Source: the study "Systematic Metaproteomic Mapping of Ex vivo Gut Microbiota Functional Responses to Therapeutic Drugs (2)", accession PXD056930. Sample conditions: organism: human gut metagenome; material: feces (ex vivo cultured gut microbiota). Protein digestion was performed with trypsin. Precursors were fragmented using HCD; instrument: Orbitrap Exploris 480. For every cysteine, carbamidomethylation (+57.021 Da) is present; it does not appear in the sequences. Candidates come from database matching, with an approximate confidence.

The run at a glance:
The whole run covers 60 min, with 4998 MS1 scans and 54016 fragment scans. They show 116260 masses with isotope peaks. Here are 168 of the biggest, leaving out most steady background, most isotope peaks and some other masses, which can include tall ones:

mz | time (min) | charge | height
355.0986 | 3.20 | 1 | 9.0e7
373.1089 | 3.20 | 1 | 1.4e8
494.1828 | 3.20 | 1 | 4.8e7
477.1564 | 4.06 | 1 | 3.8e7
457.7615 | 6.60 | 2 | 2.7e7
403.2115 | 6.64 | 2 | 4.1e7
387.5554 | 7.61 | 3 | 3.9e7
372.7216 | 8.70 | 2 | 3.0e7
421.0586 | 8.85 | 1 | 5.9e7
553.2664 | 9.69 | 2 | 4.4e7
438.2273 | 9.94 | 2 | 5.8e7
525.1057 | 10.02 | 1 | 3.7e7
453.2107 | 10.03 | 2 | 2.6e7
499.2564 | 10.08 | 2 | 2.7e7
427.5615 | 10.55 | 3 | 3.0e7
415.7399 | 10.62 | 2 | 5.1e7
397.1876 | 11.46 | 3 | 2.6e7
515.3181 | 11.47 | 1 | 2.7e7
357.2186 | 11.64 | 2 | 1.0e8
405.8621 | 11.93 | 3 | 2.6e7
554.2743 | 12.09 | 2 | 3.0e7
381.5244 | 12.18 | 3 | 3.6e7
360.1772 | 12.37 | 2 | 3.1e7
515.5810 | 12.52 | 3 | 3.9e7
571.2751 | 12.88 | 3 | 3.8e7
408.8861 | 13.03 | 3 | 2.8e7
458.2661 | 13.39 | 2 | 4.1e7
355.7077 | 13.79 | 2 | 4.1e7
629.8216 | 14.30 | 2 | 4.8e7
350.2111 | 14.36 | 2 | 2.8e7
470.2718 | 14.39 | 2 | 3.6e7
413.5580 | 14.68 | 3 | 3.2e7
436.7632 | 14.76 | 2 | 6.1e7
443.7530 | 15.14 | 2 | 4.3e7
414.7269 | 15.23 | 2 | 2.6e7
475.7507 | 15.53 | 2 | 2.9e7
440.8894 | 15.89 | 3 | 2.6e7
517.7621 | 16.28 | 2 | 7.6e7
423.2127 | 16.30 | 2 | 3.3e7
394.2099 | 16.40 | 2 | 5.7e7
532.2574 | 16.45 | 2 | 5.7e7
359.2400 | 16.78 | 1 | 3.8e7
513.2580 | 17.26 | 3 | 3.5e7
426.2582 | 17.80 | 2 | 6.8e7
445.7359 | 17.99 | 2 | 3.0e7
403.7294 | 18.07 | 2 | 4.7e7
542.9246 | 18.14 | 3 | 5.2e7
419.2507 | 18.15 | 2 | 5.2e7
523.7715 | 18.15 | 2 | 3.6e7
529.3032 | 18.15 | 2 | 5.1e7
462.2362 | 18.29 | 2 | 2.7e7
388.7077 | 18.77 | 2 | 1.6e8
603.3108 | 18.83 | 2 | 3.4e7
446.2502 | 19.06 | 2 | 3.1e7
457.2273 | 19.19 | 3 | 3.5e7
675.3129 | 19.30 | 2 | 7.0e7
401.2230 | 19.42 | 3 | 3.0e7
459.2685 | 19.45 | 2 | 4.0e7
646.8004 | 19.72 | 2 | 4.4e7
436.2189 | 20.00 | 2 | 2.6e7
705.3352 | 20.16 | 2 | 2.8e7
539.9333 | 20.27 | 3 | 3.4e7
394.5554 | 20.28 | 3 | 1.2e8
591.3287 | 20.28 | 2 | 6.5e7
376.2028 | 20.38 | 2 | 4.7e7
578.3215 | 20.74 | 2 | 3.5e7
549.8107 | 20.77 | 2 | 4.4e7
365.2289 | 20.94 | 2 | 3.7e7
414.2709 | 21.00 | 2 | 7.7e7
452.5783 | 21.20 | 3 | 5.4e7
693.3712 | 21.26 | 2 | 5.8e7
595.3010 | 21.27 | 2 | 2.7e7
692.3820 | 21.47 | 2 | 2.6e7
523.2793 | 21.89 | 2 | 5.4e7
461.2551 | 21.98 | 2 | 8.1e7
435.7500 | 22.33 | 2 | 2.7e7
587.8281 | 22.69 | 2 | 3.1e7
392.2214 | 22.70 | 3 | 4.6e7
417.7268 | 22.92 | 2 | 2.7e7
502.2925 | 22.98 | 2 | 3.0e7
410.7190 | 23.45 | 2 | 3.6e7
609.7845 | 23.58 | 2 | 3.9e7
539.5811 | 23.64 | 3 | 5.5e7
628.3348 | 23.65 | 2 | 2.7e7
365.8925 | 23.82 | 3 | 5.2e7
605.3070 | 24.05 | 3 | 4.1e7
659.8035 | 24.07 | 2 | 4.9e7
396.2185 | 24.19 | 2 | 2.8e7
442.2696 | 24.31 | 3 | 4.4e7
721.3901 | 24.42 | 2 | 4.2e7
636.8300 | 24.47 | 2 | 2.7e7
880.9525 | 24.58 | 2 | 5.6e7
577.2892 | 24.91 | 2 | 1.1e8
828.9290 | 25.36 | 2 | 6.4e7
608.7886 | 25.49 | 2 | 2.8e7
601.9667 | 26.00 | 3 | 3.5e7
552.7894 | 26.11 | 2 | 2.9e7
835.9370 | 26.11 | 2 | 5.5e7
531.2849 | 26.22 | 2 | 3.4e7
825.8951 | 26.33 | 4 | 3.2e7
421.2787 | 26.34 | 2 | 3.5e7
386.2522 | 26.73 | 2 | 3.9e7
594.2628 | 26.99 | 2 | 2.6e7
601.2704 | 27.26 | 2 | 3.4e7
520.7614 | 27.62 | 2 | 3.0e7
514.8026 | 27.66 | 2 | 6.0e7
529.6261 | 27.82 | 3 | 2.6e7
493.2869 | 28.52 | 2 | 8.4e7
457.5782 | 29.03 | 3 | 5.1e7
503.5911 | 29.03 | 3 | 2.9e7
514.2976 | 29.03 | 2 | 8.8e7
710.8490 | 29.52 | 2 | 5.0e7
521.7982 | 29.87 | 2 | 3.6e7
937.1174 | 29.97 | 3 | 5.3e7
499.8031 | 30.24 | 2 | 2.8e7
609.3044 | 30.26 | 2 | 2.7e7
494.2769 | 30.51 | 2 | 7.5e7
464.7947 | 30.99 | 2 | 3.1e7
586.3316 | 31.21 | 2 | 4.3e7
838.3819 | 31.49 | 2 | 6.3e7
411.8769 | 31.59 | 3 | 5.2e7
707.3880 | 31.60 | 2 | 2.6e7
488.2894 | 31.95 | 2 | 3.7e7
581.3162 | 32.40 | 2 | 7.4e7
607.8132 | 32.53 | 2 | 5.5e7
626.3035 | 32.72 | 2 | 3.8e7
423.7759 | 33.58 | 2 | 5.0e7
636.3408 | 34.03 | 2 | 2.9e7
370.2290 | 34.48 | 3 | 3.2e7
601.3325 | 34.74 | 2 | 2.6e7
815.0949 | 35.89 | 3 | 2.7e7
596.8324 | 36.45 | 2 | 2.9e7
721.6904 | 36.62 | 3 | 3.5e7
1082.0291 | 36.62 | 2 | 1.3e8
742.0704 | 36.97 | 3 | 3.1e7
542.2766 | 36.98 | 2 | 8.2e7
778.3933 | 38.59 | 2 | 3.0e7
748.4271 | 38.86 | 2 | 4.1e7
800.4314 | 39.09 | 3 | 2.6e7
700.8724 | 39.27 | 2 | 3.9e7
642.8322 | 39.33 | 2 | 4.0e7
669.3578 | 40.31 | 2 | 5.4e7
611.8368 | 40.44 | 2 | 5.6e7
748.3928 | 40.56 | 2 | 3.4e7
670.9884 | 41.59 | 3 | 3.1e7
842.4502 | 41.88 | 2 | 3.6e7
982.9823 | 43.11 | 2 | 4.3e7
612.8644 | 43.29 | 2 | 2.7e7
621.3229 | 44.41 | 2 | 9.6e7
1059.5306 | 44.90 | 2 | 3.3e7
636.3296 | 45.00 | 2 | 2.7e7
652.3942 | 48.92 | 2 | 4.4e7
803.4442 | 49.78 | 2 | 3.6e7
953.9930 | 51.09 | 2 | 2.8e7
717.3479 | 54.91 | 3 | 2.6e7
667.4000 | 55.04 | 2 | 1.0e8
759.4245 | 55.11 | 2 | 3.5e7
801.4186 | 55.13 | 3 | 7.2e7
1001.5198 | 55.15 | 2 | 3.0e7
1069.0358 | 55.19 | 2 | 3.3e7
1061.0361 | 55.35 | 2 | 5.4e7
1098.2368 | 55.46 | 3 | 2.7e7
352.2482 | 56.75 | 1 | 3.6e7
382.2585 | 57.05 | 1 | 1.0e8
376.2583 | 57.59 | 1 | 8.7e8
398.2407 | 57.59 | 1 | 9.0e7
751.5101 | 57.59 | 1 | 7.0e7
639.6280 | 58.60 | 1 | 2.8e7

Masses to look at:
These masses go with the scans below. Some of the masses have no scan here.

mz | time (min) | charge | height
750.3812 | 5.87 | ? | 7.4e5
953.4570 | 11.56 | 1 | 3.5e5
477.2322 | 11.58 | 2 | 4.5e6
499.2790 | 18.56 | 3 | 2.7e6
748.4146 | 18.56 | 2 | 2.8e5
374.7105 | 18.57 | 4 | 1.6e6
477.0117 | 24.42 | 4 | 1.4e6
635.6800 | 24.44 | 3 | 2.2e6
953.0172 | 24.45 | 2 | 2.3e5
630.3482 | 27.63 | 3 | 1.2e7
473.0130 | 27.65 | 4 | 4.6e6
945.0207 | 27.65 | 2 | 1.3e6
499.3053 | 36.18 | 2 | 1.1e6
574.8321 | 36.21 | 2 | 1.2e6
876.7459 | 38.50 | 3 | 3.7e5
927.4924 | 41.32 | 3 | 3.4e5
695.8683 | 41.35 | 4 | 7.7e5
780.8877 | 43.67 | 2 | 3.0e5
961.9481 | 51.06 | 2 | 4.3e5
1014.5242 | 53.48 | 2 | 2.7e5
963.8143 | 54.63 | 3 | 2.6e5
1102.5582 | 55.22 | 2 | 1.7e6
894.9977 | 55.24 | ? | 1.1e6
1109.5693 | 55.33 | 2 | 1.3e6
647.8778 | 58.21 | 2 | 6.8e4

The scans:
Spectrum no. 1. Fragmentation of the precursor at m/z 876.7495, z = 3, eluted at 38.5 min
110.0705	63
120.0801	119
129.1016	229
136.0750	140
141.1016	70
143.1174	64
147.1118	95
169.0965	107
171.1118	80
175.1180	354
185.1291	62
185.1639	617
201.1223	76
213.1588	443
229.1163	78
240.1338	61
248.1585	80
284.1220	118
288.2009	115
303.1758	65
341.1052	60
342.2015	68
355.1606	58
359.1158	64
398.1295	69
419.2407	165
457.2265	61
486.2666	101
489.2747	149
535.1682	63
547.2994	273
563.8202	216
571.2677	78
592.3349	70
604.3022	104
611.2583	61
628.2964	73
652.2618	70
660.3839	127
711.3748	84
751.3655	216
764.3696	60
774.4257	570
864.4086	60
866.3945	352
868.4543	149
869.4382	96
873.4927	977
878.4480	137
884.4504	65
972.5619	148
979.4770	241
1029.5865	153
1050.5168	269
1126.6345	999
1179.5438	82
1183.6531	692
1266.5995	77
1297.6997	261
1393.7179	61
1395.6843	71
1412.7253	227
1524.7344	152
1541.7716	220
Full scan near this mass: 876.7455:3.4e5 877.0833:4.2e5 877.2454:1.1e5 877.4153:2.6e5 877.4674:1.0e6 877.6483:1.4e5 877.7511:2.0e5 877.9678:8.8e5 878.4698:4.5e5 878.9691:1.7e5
Matched peaks: 175.12 = y1 +R; 303.18 = y2 +Q; 489.27 = y4 +SV; 604.30 = y5 +D; 751.37 = y6 +F; 866.39 = y7 +D; 979.48 = y8 +L; 1050.52 = y9 +A; 1266.60 = y11 +SE; 171.11 = b2 +IG; 143.12 = a2; 120.08 = F immonium
Candidate peptides:
- IGLGGGAASSMTTGSNSEALDFDSVQR (good)
Apparently also in the isolation window: LVEDNGPGVVNIQMIR (2+), giving 213.16 = b2; 288.20 = y2; 342.20 = b3; 419.24 = y3; 457.23 = b4; 547.30 = y4; 571.27 = b5; 660.38 = y5; 774.43 = y6; 873.49 = y7; 972.56 = y8; 1029.59 = y9; 1126.63 = y10; 1183.65 = y11; 1297.70 = y12; 1412.73 = y13; 1541.77 = y14

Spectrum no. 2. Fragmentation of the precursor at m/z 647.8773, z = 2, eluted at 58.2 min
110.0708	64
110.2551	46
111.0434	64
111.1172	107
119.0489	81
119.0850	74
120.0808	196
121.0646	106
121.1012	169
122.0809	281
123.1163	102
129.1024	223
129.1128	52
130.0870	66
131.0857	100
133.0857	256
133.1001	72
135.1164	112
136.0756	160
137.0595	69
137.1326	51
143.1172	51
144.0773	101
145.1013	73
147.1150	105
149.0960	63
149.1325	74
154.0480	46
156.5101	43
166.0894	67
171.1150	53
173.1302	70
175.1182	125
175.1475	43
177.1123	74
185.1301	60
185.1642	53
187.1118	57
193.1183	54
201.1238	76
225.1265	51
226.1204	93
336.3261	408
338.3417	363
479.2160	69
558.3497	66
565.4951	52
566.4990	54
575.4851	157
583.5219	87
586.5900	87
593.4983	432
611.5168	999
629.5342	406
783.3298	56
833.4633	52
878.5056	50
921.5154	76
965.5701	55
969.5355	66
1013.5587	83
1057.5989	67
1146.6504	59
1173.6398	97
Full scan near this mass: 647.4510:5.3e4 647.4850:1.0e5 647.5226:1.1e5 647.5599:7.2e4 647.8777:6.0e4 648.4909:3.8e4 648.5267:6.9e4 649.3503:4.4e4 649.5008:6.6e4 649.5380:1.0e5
Matched peaks: -
Candidate peptides: unknown

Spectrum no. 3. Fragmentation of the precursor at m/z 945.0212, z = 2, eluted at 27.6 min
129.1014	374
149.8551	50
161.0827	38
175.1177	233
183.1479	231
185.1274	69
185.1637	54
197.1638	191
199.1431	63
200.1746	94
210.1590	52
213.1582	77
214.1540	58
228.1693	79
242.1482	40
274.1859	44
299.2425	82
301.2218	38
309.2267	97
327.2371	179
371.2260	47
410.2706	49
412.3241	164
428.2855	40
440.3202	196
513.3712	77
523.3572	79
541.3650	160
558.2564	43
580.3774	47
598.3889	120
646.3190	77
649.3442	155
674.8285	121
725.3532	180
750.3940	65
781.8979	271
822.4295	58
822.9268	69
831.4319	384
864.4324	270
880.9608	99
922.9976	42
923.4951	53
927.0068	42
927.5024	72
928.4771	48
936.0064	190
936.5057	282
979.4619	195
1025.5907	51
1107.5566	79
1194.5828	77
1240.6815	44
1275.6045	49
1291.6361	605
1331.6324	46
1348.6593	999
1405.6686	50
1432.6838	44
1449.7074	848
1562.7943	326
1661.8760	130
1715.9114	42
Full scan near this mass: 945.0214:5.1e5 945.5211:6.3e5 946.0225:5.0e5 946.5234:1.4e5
Matched peaks: 175.12 = y1 +R; 274.19 = y2 +V; 649.34 = y5 +PMF; 750.39 = y6 +T; 864.43 = y7 +N; 979.46 = y8 +D; 1107.56 = y9 +K; 1194.58 = y10 +S; 1291.64 = y11 +P; 646.32 = y11^2; 1348.66 = y12 +G; 674.83 = y12^2; 1449.71 = y13 +T; 725.35 = y13^2; 1562.79 = y14 +L; 781.90 = y14^2; 831.43 = y15^2 +V; 880.96 = y16^2 +V; 228.17 = b2 +KV; 327.24 = b3 +V; 440.32 = b4 +L; 541.37 = b5 +T; 598.39 = b6 +G; 1025.59 = b10; 1240.68 = b12 +NT; 1331.63 = y12-NH3; 1432.68 = y13-NH3; 822.43 = y15-H2O^2; 822.93 = y15-NH3^2; 210.16 = b2-H2O; 309.23 = b3-H2O; 523.36 = b5-H2O; 580.38 = b6-H2O; 200.17 = a2; 299.24 = a3; 412.32 = a4; 513.37 = a5; 936.01 = precursor-H2O^2; 936.51 = precursor-NH3^2; 185.16 = internal VL-CO; 199.14 = internal VV; 213.16 = internal VL; 371.23 = internal VLTG
Candidate peptides:
- KVVLTGPSKDNTPMFVR (firm)

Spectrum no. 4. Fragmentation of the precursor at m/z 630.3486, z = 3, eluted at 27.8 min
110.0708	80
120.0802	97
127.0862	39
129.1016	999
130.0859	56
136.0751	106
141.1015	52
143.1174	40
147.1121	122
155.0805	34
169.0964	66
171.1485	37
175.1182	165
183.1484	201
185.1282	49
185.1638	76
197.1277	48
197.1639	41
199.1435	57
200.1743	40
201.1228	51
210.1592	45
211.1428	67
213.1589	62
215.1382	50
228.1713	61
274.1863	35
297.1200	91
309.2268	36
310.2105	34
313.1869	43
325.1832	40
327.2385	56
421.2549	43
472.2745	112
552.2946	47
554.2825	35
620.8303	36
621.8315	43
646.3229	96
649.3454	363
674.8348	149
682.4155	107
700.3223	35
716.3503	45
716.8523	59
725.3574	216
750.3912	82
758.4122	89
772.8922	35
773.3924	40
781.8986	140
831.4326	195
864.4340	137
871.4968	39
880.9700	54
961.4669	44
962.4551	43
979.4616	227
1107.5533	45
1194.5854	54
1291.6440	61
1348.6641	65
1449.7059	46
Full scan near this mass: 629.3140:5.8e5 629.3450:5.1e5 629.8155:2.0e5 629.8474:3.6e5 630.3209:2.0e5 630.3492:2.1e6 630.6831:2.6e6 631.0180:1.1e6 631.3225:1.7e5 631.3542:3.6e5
Same neutral mass as scan 3, in a different charge state and at about the same time. Shared peaks include scan 3's y11^2, y12, y12^2, y13, y13^2, y14^2, y15^2 and y16^2.
Matched peaks: 175.12 = y1 +R; 274.19 = y2 +V; 421.25 = y3 +F; 552.29 = y4 +M; 649.35 = y5 +P; 750.39 = y6 +T; 864.43 = y7 +N; 979.46 = y8 +D; 1107.55 = y9 +K; 554.28 = y9^2; 1194.59 = y10 +S; 1291.64 = y11 +P; 646.32 = y11^2; 1348.66 = y12 +G; 674.83 = y12^2; 1449.71 = y13 +T; 725.36 = y13^2; 781.90 = y14^2 +L; 831.43 = y15^2 +V; 880.97 = y16^2 +V; 228.17 = b2 +KV; 327.24 = b3 +V; 716.35 = y13-H2O^2; 716.85 = y13-NH3^2; 772.89 = y14-H2O^2; 773.39 = y14-NH3^2; 210.16 = b2-H2O; 211.14 = b2-NH3; 309.23 = b3-H2O; 310.21 = b3-NH3; 200.17 = a2; 127.09 = internal GP-CO; 155.08 = internal GP; 171.15 = internal VV-CO; 185.16 = internal VL-CO; 197.13 = internal LT-H2O; 199.14 = internal VV; 213.16 = internal VL; 215.14 = internal LT; 313.19 = internal PSK; 120.08 = F immonium
Candidate peptides:
- KVVLTGPSKDNTPMFVR (firm)

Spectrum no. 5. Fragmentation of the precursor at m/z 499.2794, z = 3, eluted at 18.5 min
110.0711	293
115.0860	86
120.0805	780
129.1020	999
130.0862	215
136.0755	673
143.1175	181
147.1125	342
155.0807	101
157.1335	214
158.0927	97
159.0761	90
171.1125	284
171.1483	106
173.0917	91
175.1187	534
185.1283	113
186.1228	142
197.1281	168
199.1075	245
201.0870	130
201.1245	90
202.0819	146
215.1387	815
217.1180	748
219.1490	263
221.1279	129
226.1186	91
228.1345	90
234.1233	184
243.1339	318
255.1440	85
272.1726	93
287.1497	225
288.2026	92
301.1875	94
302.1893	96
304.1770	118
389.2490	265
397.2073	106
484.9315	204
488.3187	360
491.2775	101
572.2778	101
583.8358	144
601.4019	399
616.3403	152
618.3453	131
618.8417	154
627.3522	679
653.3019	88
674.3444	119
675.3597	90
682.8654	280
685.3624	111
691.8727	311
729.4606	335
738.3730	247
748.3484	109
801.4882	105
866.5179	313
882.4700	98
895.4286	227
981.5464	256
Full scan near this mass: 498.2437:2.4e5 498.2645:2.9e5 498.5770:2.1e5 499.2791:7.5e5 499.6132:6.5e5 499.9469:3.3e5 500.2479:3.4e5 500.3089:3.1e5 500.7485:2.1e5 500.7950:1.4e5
Matched peaks: 175.12 = y1 +R; 288.20 = y2 +L; 389.25 = y3 +T; 488.32 = y4 +V; 601.40 = y5 +I; 729.46 = y6 +Q; 866.52 = y7 +H; 981.55 = y8 +D; 491.28 = y8^2; 583.84 = y10^2 +GK; 627.35 = y11^2 +S; 691.87 = y12^2 +E; 243.13 = b2 +LE; 895.43 = b8; 158.09 = y1-NH3; 186.12 = y3-H2O^2; 618.35 = y11-H2O^2; 618.84 = y11-NH3^2; 682.87 = y12-H2O^2; 215.14 = a2; 201.12 = internal VT; 110.07 = H immonium
Candidate peptides:
- LESGKDHQIVTLR (firm)

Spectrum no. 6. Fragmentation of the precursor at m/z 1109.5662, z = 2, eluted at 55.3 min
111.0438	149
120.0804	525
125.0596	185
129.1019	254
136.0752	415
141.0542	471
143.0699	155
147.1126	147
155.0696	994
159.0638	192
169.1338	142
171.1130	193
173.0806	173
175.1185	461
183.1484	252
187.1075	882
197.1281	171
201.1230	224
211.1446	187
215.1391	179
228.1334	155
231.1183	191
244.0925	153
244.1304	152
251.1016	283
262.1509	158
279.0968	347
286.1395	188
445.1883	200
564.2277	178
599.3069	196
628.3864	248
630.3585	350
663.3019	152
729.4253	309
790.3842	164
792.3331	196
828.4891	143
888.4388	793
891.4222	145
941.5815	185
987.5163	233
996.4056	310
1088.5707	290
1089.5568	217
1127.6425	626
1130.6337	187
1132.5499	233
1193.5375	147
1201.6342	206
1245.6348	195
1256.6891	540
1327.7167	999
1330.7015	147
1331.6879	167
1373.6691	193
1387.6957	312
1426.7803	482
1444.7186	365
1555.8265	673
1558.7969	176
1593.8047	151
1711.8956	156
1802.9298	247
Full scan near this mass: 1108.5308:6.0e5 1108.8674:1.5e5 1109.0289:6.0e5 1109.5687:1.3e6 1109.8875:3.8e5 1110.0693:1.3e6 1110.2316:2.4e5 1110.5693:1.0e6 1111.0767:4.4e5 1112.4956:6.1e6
Matched peaks: -
Candidate peptides: unidentified

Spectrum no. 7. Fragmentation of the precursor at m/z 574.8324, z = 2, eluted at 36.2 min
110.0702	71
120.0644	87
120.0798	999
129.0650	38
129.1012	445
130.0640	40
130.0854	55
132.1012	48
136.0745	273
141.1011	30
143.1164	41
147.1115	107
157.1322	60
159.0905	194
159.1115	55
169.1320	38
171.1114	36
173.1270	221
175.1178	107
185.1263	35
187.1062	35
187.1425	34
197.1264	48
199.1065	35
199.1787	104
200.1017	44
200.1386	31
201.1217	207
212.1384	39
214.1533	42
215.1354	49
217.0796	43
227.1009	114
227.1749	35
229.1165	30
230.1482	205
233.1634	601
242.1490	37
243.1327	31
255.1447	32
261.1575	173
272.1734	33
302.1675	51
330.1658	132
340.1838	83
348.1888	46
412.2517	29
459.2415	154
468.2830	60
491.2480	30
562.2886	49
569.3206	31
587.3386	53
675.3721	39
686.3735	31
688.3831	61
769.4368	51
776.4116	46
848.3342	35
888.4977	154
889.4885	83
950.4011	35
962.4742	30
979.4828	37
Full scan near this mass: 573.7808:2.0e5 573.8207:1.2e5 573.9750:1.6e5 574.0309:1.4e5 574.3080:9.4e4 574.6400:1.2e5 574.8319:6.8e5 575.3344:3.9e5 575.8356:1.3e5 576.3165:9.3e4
Matched peaks: 120.06 = y1 +T; 459.24 = y4 +PEL; 587.34 = y5 +K; 688.38 = y6 +T; 888.50 = y8 +SL; 261.16 = b2 +FL; 348.19 = b3 +S; 215.14 = y2-H2O; 569.32 = y5-H2O; 233.16 = a2; 302.17 = internal SLT; 340.18 = internal PEL; 120.08 = F immonium
Candidate peptides:
- FLSLTKPELT (firm)

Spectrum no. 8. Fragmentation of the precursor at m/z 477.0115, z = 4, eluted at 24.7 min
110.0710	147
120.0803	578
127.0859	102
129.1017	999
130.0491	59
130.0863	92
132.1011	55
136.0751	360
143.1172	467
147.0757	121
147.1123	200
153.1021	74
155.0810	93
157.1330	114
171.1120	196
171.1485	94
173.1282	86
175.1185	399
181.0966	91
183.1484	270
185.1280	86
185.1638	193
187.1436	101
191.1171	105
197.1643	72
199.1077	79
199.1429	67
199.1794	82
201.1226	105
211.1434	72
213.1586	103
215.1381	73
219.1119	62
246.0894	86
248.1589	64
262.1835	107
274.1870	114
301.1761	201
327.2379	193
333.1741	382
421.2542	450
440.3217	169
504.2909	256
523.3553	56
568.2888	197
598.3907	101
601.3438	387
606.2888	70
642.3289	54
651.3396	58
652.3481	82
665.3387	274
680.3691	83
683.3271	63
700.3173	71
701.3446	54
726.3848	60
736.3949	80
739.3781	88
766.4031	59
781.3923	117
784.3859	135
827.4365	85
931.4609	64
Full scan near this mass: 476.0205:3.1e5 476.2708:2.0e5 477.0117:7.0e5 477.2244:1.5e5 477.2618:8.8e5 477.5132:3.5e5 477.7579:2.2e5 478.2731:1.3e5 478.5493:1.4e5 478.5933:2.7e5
Relative to scan 3, the neutral mass is about 15.99 Da heavier. Recurring here: that scan's b3, b4, b6, y1 and y2. Moved by the same mass: scan 3's y5 to 665.34.
Matched peaks: 175.12 = y1 +R; 274.19 = y2 +V; 421.25 = y3 +F; 568.29 = y4 +M(+15.99); 665.34 = y5 +P; 333.17 = y5^2; 327.24 = b3 +KVV; 440.32 = b4 +L; 598.39 = b6 +TG; 601.34 = y5-CH4SO; 301.18 = y5-CH4SO^2; 931.46 = y8-CH4SO; 781.39 = y14-NH3^2; 211.14 = b2-NH3; 523.36 = b5-H2O; 262.18 = b5-H2O^2; 504.29 = b10-H2O^2; 120.08 = F immonium
Candidate peptides:
- KVVLTGPSKDNTPM(+15.99)FVR (firm)

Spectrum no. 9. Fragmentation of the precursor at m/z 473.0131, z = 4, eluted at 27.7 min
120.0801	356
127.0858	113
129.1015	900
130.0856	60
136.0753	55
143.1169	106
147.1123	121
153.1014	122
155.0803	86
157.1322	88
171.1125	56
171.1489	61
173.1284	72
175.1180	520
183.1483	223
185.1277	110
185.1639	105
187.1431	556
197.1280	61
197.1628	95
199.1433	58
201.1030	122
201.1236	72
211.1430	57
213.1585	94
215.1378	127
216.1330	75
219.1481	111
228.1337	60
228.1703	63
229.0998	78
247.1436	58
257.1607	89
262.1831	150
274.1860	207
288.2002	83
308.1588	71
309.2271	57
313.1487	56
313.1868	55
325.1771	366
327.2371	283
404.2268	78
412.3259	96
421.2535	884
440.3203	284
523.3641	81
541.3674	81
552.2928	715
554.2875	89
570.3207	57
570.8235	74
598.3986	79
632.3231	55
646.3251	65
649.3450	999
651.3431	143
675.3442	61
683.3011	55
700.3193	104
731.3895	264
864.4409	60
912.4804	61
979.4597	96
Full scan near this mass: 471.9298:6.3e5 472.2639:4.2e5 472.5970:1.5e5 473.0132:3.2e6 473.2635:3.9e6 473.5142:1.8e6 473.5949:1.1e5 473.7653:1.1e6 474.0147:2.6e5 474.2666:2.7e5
The same neutral mass as scan 4, at another charge and at about the same time. The peaks in common include that scan's y1, y2, y3, y4, y5, y7, y8 and y11^2.
Matched peaks: 175.12 = y1 +R; 274.19 = y2 +V; 421.25 = y3 +F; 552.29 = y4 +M; 649.35 = y5 +P; 325.18 = y5^2; 864.44 = y7 +NT; 979.46 = y8 +D; 646.33 = y11^2 +PSK; 228.17 = b2 +KV; 327.24 = b3 +V; 440.32 = b4 +L; 541.37 = b5 +T; 570.32 = b11^2; 257.16 = y2-NH3; 404.23 = y3-NH3; 632.32 = y5-NH3; 211.14 = b2-NH3; 309.23 = b3-H2O; 262.18 = b5-H2O^2; 412.33 = a4; 127.09 = internal GP-CO; 155.08 = internal GP; 171.15 = internal VV-CO; 185.16 = internal VL-CO; 187.14 = internal LT-CO; 197.13 = internal LT-H2O; 199.14 = internal VV; 201.10 = internal PM-CO; 213.16 = internal VL; 215.14 = internal LT; 216.13 = internal SK; 219.15 = internal FV-CO; 229.10 = internal PM; 247.14 = internal FV; 313.15 = internal NTP; 313.19 = internal PSK; 120.08 = F immonium; 570.82 = b11^2 13C
Candidate peptides:
- KVVLTGPSKDNTPMFVR (firm)

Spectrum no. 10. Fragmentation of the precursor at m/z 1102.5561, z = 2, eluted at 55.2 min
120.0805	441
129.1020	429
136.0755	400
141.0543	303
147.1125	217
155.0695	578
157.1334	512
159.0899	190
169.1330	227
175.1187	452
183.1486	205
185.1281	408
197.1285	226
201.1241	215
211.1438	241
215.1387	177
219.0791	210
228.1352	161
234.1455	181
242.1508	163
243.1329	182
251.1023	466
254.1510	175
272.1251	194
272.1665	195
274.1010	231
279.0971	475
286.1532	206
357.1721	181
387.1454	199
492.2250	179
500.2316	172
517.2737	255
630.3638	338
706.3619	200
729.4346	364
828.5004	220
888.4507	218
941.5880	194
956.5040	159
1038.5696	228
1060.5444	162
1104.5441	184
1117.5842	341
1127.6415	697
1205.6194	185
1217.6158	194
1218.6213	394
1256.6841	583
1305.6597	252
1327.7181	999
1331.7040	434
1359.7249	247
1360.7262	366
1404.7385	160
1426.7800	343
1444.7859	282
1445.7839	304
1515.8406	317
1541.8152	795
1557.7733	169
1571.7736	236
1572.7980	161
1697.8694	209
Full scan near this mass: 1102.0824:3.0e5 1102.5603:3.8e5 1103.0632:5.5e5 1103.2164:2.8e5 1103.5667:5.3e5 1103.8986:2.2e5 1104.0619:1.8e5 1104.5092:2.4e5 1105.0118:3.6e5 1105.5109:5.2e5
Matched peaks: 175.12 = y1 +R; 517.27 = y4 +ENV; 630.36 = y5 +L; 729.43 = y6 +V; 828.50 = y7 +V; 941.59 = y8 +L; 1127.64 = y10 +GE; 1256.68 = y11 +E; 1327.72 = y12 +A; 1426.78 = y13 +V; 1541.82 = y14 +D; 279.10 = b2 +DY; 251.10 = a2; 272.13 = internal DGV; 136.08 = Y immonium
Candidate peptides:
- DYLDGVDVAEGELVVLENVR (firm)

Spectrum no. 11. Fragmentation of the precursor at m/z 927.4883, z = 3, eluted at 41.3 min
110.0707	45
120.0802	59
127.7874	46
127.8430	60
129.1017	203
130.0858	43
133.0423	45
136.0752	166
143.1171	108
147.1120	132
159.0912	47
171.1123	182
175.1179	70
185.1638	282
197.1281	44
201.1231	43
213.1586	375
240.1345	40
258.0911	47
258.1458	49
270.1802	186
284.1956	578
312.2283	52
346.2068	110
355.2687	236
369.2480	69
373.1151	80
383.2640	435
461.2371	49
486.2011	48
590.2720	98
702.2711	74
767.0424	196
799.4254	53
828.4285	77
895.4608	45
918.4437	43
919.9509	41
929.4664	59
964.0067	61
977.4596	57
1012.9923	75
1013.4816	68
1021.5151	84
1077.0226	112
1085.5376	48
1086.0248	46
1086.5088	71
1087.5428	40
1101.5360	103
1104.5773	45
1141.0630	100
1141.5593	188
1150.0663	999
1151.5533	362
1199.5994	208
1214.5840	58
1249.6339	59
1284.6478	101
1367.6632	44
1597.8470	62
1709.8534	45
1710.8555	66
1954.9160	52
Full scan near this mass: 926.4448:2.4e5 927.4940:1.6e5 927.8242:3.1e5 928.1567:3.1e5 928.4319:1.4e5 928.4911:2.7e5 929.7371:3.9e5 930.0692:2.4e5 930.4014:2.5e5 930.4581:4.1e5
Matched peaks: 147.11 = y1 +K; 346.21 = y3 +AQ; 461.24 = y4 +D; 590.27 = y5 +E; 1214.58 = y11; 1597.85 = y14 +KVR; 799.43 = y14^2; 964.01 = y17^2 +ITD; 1021.52 = y18^2 +D; 1101.54 = y19^2 +C; 1150.07 = y20^2 +P; 1199.60 = y21^2 +V; 1284.65 = y23^2 +AV; 213.16 = b2 +LV; 284.20 = b3 +A; 383.26 = b4 +V; 129.10 = y1-H2O; 130.09 = y1-NH3; 258.15 = y2-NH3; 1141.06 = y20-H2O^2; 185.16 = a2; 355.27 = a4; 143.12 = internal VA-CO; 171.11 = internal VA; 197.13 = internal VP; 258.09 = internal PC; 270.18 = internal VAV; 369.25 = internal VAVV; 373.12 = internal PCD; 486.20 = internal PCDI; 702.27 = internal PCDITD; 133.04 = C(cam) immonium; 1141.56 = y20-H2O^2 13C
Candidate peptides:
- LVAVVPCDITDKVRPLGEIDEDAQK (firm)

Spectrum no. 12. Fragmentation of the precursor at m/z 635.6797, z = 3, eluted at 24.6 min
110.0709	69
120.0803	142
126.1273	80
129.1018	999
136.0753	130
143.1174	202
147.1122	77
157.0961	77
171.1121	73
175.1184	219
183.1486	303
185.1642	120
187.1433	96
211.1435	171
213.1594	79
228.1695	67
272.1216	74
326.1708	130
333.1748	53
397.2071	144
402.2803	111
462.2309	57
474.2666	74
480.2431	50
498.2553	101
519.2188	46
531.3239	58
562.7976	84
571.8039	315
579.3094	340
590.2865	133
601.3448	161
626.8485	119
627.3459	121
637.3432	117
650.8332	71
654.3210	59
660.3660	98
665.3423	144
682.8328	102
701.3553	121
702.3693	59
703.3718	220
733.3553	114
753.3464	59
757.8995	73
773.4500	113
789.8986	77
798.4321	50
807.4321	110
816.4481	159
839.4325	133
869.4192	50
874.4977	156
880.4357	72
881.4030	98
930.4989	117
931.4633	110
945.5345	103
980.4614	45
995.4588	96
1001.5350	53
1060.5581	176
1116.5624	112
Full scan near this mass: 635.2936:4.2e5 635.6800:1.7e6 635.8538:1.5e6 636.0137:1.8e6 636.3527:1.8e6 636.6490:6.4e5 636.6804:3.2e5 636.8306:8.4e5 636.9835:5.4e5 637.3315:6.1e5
Same neutral mass as scan 8, at another charge and at about the same time. Shared peaks include scan 8's y1, y5 and y5^2.
Matched peaks: 175.12 = y1 +R; 665.34 = y5; 333.17 = y5^2; 880.44 = y7 +NT; 995.46 = y8 +D; 654.32 = y11^2 +PSK; 682.83 = y12^2 +G; 733.36 = y13^2 +T; 789.90 = y14^2 +L; 839.43 = y15^2 +V; 228.17 = b2 +KV; 601.34 = y5-CH4SO; 931.46 = y8-CH4SO; 650.83 = y12-CH4SO^2; 701.36 = y13-CH4SO^2; 757.90 = y14-CH4SO^2; 807.43 = y15-CH4SO^2; 211.14 = b2-NH3; 660.37 = b13-H2O^2; 120.08 = F immonium
Candidate peptides:
- KVVLTGPSKDNTPM(+15.99)FVR (firm)

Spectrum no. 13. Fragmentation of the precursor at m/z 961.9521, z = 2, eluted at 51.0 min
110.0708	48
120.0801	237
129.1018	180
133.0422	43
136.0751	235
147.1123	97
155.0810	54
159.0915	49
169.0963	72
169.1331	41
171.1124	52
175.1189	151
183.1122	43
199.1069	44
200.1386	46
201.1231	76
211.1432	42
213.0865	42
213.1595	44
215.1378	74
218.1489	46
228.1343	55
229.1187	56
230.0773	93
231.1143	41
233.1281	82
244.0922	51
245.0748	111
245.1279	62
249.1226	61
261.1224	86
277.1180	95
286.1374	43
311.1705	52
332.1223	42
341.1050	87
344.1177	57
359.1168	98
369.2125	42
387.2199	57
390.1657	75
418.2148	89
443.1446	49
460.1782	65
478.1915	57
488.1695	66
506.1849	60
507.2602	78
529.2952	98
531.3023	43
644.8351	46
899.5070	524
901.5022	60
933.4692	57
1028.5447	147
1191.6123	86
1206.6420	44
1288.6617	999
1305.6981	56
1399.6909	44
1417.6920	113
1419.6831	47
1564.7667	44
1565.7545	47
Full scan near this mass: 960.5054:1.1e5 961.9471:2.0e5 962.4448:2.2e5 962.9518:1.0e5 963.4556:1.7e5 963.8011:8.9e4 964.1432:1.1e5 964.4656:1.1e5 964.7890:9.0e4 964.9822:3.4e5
Matched peaks: 175.12 = y1 +R; 418.21 = y3 +GW; 531.30 = y4 +L; 899.51 = y8; 1028.54 = y9 +E; 1191.61 = y10 +Y; 1288.66 = y11 +P; 644.84 = y11^2; 1417.69 = y12 +E; 1564.77 = y13 +F; 230.08 = b3 +GGD; 359.12 = b4 +E; 506.18 = b5 +F; 1399.69 = y12-H2O; 341.11 = b4-H2O; 488.17 = b5-H2O; 478.19 = a5; 171.11 = internal LG; 233.13 = internal PY-CO; 245.07 = internal DE; 249.12 = internal EF-CO; 261.12 = internal PY; 277.12 = internal EF; 369.21 = internal PSAL; 390.17 = internal EPY; 120.08 = F immonium; 136.08 = Y immonium; 159.09 = W immonium
Candidate peptides:
- GGDEFEPYEPSALLGWR (firm)

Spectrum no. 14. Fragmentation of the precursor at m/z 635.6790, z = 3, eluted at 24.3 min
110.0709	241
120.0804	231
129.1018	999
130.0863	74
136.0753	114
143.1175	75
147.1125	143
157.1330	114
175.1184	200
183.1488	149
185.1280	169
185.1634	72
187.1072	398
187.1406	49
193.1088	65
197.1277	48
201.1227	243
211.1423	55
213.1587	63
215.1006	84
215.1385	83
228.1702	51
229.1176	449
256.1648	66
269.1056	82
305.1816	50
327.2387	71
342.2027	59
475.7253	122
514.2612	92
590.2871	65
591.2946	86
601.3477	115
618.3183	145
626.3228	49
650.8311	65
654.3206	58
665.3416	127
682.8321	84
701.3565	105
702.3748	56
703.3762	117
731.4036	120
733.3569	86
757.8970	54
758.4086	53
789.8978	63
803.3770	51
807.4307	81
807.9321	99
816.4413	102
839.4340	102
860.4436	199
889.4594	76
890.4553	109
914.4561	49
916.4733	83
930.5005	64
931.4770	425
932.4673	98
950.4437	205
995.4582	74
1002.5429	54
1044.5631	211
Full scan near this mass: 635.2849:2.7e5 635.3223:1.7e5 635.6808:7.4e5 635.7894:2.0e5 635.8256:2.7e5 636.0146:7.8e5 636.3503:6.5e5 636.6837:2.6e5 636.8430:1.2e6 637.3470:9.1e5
The same neutral mass as scan 8, at another charge and at about the same time. The peaks in common include that scan's b3, y1 and y5.
Matched peaks: 175.12 = y1 +R; 665.34 = y5; 995.46 = y8 +DNT; 654.32 = y11^2 +PSK; 682.83 = y12^2 +G; 733.36 = y13^2 +T; 789.90 = y14^2 +L; 839.43 = y15^2 +V; 228.17 = b2 +KV; 327.24 = b3 +V; 601.35 = y5-CH4SO; 650.83 = y12-CH4SO^2; 701.36 = y13-CH4SO^2; 757.90 = y14-CH4SO^2; 807.43 = y15-CH4SO^2; 211.14 = b2-NH3; 120.08 = F immonium; 807.93 = y15-CH4SO^2 13C
Candidate peptides:
- KVVLTGPSKDNTPM(+15.99)FVR (firm)

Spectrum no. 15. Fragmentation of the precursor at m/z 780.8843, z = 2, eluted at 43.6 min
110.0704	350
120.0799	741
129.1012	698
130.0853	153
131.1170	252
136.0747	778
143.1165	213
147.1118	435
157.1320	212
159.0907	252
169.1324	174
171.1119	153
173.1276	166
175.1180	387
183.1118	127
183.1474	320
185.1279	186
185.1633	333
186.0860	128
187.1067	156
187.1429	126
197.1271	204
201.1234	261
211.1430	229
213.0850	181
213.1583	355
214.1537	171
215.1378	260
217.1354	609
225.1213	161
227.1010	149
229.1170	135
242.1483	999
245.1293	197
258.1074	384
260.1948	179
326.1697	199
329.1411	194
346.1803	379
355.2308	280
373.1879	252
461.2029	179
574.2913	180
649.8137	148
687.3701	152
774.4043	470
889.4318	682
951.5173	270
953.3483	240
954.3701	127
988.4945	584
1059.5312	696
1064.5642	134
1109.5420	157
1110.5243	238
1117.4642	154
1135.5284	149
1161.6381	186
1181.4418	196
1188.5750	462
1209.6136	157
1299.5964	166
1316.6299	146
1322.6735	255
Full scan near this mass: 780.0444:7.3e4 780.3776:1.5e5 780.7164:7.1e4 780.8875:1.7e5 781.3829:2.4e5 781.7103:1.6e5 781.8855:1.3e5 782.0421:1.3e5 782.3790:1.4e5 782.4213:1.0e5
Matched peaks: 175.12 = y1 +R; 346.18 = y3 +NG; 461.20 = y4 +D; 574.29 = y5 +L; 687.37 = y6 +L; 774.40 = y7 +S; 889.43 = y8 +D; 988.49 = y9 +V; 1059.53 = y10 +A; 1188.58 = y11 +E; 1316.63 = y12 +Q; 245.13 = b2 +ML; 373.19 = b3 +Q; 1299.60 = y12-NH3; 649.81 = y12-H2O^2; 217.14 = a2; 329.14 = internal QEA
Candidate peptides:
- MLQEAVDSLLDNGR (tentative)
- MLQEAVDSLIDNGR (tentative)
The I/L forms fit the peaks equally well.

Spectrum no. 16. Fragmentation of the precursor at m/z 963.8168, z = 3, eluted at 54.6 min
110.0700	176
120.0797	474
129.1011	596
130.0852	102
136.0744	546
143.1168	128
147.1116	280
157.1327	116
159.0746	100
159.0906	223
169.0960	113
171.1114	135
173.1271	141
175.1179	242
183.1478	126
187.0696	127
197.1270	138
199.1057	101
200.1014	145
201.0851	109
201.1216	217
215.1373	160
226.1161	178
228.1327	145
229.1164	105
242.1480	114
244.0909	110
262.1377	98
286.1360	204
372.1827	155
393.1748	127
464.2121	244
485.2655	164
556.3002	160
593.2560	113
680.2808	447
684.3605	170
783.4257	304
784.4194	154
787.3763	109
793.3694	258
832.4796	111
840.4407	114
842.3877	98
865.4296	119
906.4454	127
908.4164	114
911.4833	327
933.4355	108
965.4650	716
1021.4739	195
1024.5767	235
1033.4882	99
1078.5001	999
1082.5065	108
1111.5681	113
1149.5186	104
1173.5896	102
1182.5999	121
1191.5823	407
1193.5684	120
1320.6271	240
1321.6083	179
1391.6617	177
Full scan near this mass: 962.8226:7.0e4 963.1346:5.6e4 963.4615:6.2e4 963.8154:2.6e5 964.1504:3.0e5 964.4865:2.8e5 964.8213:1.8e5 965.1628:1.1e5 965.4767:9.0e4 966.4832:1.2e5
Matched peaks: 147.11 = y1 +K; 262.14 = y2 +D; 393.17 = y3 +M; 464.21 = y4 +A; 593.26 = y5 +E; 680.28 = y6 +S; 793.37 = y7 +I; 906.45 = y8 +I; 1021.47 = y9 +D; 1078.50 = y10 +G; 1191.58 = y11 +I; 1320.63 = y12 +E; 1391.66 = y13 +A; 372.18 = b3 +NKE; 485.27 = b4 +I; 556.30 = b5 +A; 684.36 = b6 +Q; 783.43 = b7 +V; 840.44 = b8 +G; 911.48 = b9 +A; 1024.58 = b10 +I; 129.10 = y1-H2O; 130.09 = y1-NH3; 1173.59 = y11-H2O; 226.12 = b2-NH3; 143.12 = internal IG-CO; 159.07 = internal SA; 171.11 = internal IG; 173.13 = internal IS-CO; 187.07 = internal DA; 200.10 = internal AQ; 201.09 = internal AE; 201.12 = internal IS; 228.13 = internal QV; 229.12 = internal DI; 242.15 = internal GAI; 286.14 = internal IGD
Candidate peptides:
- NKEIAQVGAISANSDAEIGDIISEAMDK (good)

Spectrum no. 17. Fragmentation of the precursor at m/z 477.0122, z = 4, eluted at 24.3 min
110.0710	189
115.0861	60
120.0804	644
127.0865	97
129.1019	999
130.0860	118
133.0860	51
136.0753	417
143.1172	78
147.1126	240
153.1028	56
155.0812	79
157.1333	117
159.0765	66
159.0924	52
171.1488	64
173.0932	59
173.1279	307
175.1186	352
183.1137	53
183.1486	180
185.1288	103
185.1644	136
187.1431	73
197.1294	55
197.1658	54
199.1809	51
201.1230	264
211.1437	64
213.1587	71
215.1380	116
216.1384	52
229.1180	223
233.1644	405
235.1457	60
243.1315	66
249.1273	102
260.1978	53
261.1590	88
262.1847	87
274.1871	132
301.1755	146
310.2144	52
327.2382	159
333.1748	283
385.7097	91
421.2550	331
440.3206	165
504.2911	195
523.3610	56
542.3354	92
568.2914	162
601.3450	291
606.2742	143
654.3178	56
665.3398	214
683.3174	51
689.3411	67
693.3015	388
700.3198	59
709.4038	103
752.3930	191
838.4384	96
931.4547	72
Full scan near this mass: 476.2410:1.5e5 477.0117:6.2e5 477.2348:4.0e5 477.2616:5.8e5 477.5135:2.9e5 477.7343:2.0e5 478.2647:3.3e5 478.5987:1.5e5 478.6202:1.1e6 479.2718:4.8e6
The same neutral mass as scan 12, at another charge and at about the same time. Recurring here: that scan's y1, y5, y5^2 and y11^2.
Matched peaks: 175.12 = y1 +R; 274.19 = y2 +V; 421.26 = y3 +F; 568.29 = y4 +M(+15.99); 665.34 = y5 +P; 333.17 = y5^2; 654.32 = y11^2; 327.24 = b3 +KVV; 440.32 = b4 +L; 601.35 = y5-CH4SO; 301.18 = y5-CH4SO^2; 931.45 = y8-CH4SO; 211.14 = b2-NH3; 310.21 = b3-NH3; 523.36 = b5-H2O; 262.18 = b5-H2O^2; 504.29 = b10-H2O^2; 120.08 = F immonium
Candidate peptides:
- KVVLTGPSKDNTPM(+15.99)FVR (firm)

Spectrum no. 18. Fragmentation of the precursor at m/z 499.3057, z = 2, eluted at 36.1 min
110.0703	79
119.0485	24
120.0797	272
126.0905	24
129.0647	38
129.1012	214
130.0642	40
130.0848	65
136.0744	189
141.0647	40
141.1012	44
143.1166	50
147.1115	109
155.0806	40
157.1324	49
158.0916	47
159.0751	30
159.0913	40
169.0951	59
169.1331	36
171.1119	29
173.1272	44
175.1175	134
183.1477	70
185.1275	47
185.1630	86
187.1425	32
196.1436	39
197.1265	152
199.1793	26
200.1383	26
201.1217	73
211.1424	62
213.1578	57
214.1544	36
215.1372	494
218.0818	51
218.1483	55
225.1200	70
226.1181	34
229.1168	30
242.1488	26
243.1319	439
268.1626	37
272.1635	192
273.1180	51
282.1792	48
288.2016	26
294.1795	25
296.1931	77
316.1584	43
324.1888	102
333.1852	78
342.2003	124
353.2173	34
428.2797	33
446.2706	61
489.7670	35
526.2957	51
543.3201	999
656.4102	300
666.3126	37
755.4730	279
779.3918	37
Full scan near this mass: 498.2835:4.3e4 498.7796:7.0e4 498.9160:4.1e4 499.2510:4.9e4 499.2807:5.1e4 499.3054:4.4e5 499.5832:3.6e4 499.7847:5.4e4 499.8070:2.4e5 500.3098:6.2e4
Matched peaks: 175.12 = y1 +R; 333.19 = y3 +TG; 446.27 = y4 +L; 543.32 = y5 +P; 272.16 = y5^2; 656.41 = y6 +L; 755.47 = y7 +V; 243.13 = b2 +EL; 342.20 = b3 +V; 158.09 = y1-NH3; 316.16 = y3-NH3; 526.30 = y5-NH3; 225.12 = b2-H2O; 324.19 = b3-H2O; 215.14 = a2; 141.06 = internal TG-H2O; 159.08 = internal TG; 183.15 = internal LP-CO; 185.16 = internal LV-CO; 211.14 = internal LP; 213.16 = internal LV
Candidate peptides:
- ELVLPLTGR (firm)

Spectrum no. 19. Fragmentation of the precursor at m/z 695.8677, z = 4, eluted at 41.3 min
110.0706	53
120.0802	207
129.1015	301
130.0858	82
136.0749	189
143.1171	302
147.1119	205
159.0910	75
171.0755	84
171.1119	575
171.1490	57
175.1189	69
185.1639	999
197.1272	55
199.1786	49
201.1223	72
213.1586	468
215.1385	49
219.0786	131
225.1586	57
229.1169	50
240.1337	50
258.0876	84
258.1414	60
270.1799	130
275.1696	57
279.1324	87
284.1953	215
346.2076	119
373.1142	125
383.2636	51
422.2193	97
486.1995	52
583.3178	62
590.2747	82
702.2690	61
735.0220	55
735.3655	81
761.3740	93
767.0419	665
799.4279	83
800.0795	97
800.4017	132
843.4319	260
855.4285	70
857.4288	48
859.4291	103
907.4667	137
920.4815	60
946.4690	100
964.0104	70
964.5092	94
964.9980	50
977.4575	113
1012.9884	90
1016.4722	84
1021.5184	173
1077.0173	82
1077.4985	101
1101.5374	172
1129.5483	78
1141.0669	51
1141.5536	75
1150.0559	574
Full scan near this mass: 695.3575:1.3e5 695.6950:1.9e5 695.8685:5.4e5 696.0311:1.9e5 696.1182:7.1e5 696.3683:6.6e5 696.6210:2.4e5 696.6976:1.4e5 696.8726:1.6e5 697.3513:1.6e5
Same neutral mass as scan 11, at another charge and at about the same time. Recurring here: that scan's y1, y3, y5, y14^2, y17^2, y18^2, y19^2 and y20^2.
Matched peaks: 147.11 = y1 +K; 275.17 = y2 +Q; 346.21 = y3 +A; 590.27 = y5 +ED; 799.43 = y14^2; 907.47 = y16^2 +TD; 964.01 = y17^2 +I; 1021.52 = y18^2 +D; 1101.54 = y19^2 +C; 1150.06 = y20^2 +P; 767.04 = y20^3; 213.16 = b2 +LV; 284.20 = b3 +A; 383.26 = b4 +V; 129.10 = y1-H2O; 130.09 = y1-NH3; 258.14 = y2-NH3; 1141.55 = y20-NH3^2; 185.16 = a2; 143.12 = internal VA-CO; 171.11 = internal VA; 197.13 = internal VP; 201.12 = internal DI-CO; 215.14 = internal IT; 229.12 = internal DI; 258.09 = internal PC; 270.18 = internal VAV; 373.11 = internal PCD; 486.20 = internal PCDI; 702.27 = internal PCDITD; 964.51 = y17^2 13C
Candidate peptides:
- LVAVVPCDITDKVRPLGEIDEDAQK (firm)

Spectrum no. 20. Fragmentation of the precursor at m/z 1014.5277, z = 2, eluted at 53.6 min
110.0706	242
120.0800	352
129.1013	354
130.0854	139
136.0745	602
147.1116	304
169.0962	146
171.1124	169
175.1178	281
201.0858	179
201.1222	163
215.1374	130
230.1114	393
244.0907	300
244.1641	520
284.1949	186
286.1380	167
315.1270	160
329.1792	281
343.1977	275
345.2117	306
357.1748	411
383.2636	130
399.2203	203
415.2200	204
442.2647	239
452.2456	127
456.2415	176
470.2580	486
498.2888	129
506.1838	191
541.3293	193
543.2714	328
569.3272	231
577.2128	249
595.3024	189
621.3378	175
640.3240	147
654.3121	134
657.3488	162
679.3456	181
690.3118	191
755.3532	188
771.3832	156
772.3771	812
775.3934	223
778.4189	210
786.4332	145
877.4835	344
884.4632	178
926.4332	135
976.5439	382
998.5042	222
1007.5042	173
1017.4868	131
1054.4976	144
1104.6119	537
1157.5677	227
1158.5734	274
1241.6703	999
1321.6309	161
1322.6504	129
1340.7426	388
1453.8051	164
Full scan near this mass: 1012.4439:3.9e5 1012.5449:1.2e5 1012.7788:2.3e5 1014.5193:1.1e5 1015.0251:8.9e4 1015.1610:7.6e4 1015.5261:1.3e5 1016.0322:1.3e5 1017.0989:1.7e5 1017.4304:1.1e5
Matched peaks: -
Candidate peptides: unidentified

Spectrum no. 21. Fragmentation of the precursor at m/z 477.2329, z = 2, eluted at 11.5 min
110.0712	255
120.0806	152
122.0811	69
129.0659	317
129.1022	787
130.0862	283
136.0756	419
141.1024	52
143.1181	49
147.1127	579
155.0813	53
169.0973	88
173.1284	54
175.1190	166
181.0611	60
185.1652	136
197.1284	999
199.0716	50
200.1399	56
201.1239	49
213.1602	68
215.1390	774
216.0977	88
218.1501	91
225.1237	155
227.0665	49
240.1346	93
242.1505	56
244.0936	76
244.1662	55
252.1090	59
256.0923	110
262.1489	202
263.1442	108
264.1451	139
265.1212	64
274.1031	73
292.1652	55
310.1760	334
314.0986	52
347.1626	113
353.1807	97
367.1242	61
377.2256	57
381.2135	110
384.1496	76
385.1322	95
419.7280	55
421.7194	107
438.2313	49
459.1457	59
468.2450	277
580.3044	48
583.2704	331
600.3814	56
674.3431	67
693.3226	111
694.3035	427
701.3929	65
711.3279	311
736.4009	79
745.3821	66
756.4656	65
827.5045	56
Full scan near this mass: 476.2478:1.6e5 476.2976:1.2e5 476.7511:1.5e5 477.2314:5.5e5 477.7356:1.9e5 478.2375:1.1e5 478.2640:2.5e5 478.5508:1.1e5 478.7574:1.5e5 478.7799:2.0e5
Matched peaks: 147.11 = y1 +K; 310.18 = y2 +Y; 381.21 = y3 +A; 468.25 = y4 +S; 583.27 = y5 +D; 711.33 = y6 +Q; 129.10 = y1-H2O; 130.09 = y1-NH3; 292.17 = y2-H2O; 693.32 = y6-H2O; 694.30 = y6-NH3; 347.16 = y6-H2O^2; 225.12 = b2-H2O; 353.18 = b3-H2O; 215.14 = a2; 216.10 = internal QD-CO; 242.15 = internal IQ; 244.09 = internal QD; 256.09 = internal DSA-H2O; 274.10 = internal DSA; 136.08 = Y immonium
Candidate peptides:
- EIQDSAYK (firm)

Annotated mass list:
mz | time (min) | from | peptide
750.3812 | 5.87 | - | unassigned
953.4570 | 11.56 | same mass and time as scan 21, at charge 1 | EIQDSAYK
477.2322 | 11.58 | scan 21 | EIQDSAYK
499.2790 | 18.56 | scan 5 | LESGKDHQIVTLR
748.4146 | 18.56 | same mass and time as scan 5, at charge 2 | LESGKDHQIVTLR
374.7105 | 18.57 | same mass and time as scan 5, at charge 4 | LESGKDHQIVTLR
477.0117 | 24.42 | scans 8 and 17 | KVVLTGPSKDNTPM(+15.99)FVR
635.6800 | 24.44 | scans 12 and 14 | KVVLTGPSKDNTPM(+15.99)FVR
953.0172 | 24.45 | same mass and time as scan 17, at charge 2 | KVVLTGPSKDNTPM(+15.99)FVR
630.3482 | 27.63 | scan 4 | KVVLTGPSKDNTPMFVR
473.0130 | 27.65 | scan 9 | KVVLTGPSKDNTPMFVR
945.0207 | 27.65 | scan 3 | KVVLTGPSKDNTPMFVR
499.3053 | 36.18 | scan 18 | ELVLPLTGR
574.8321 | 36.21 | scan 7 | FLSLTKPELT
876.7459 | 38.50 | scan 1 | IGLGGGAASSMTTGSNSEALDFDSVQR
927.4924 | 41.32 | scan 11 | LVAVVPCDITDKVRPLGEIDEDAQK
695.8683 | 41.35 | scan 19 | LVAVVPCDITDKVRPLGEIDEDAQK
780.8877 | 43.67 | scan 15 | MLQEAVDSLLDNGR (I or L uncertain)
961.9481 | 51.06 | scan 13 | GGDEFEPYEPSALLGWR
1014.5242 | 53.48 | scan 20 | unassigned
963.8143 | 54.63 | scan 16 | NKEIAQVGAISANSDAEIGDIISEAMDK
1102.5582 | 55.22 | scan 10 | DYLDGVDVAEGELVVLENVR
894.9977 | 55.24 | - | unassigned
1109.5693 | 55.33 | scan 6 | unassigned
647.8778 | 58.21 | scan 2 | unassigned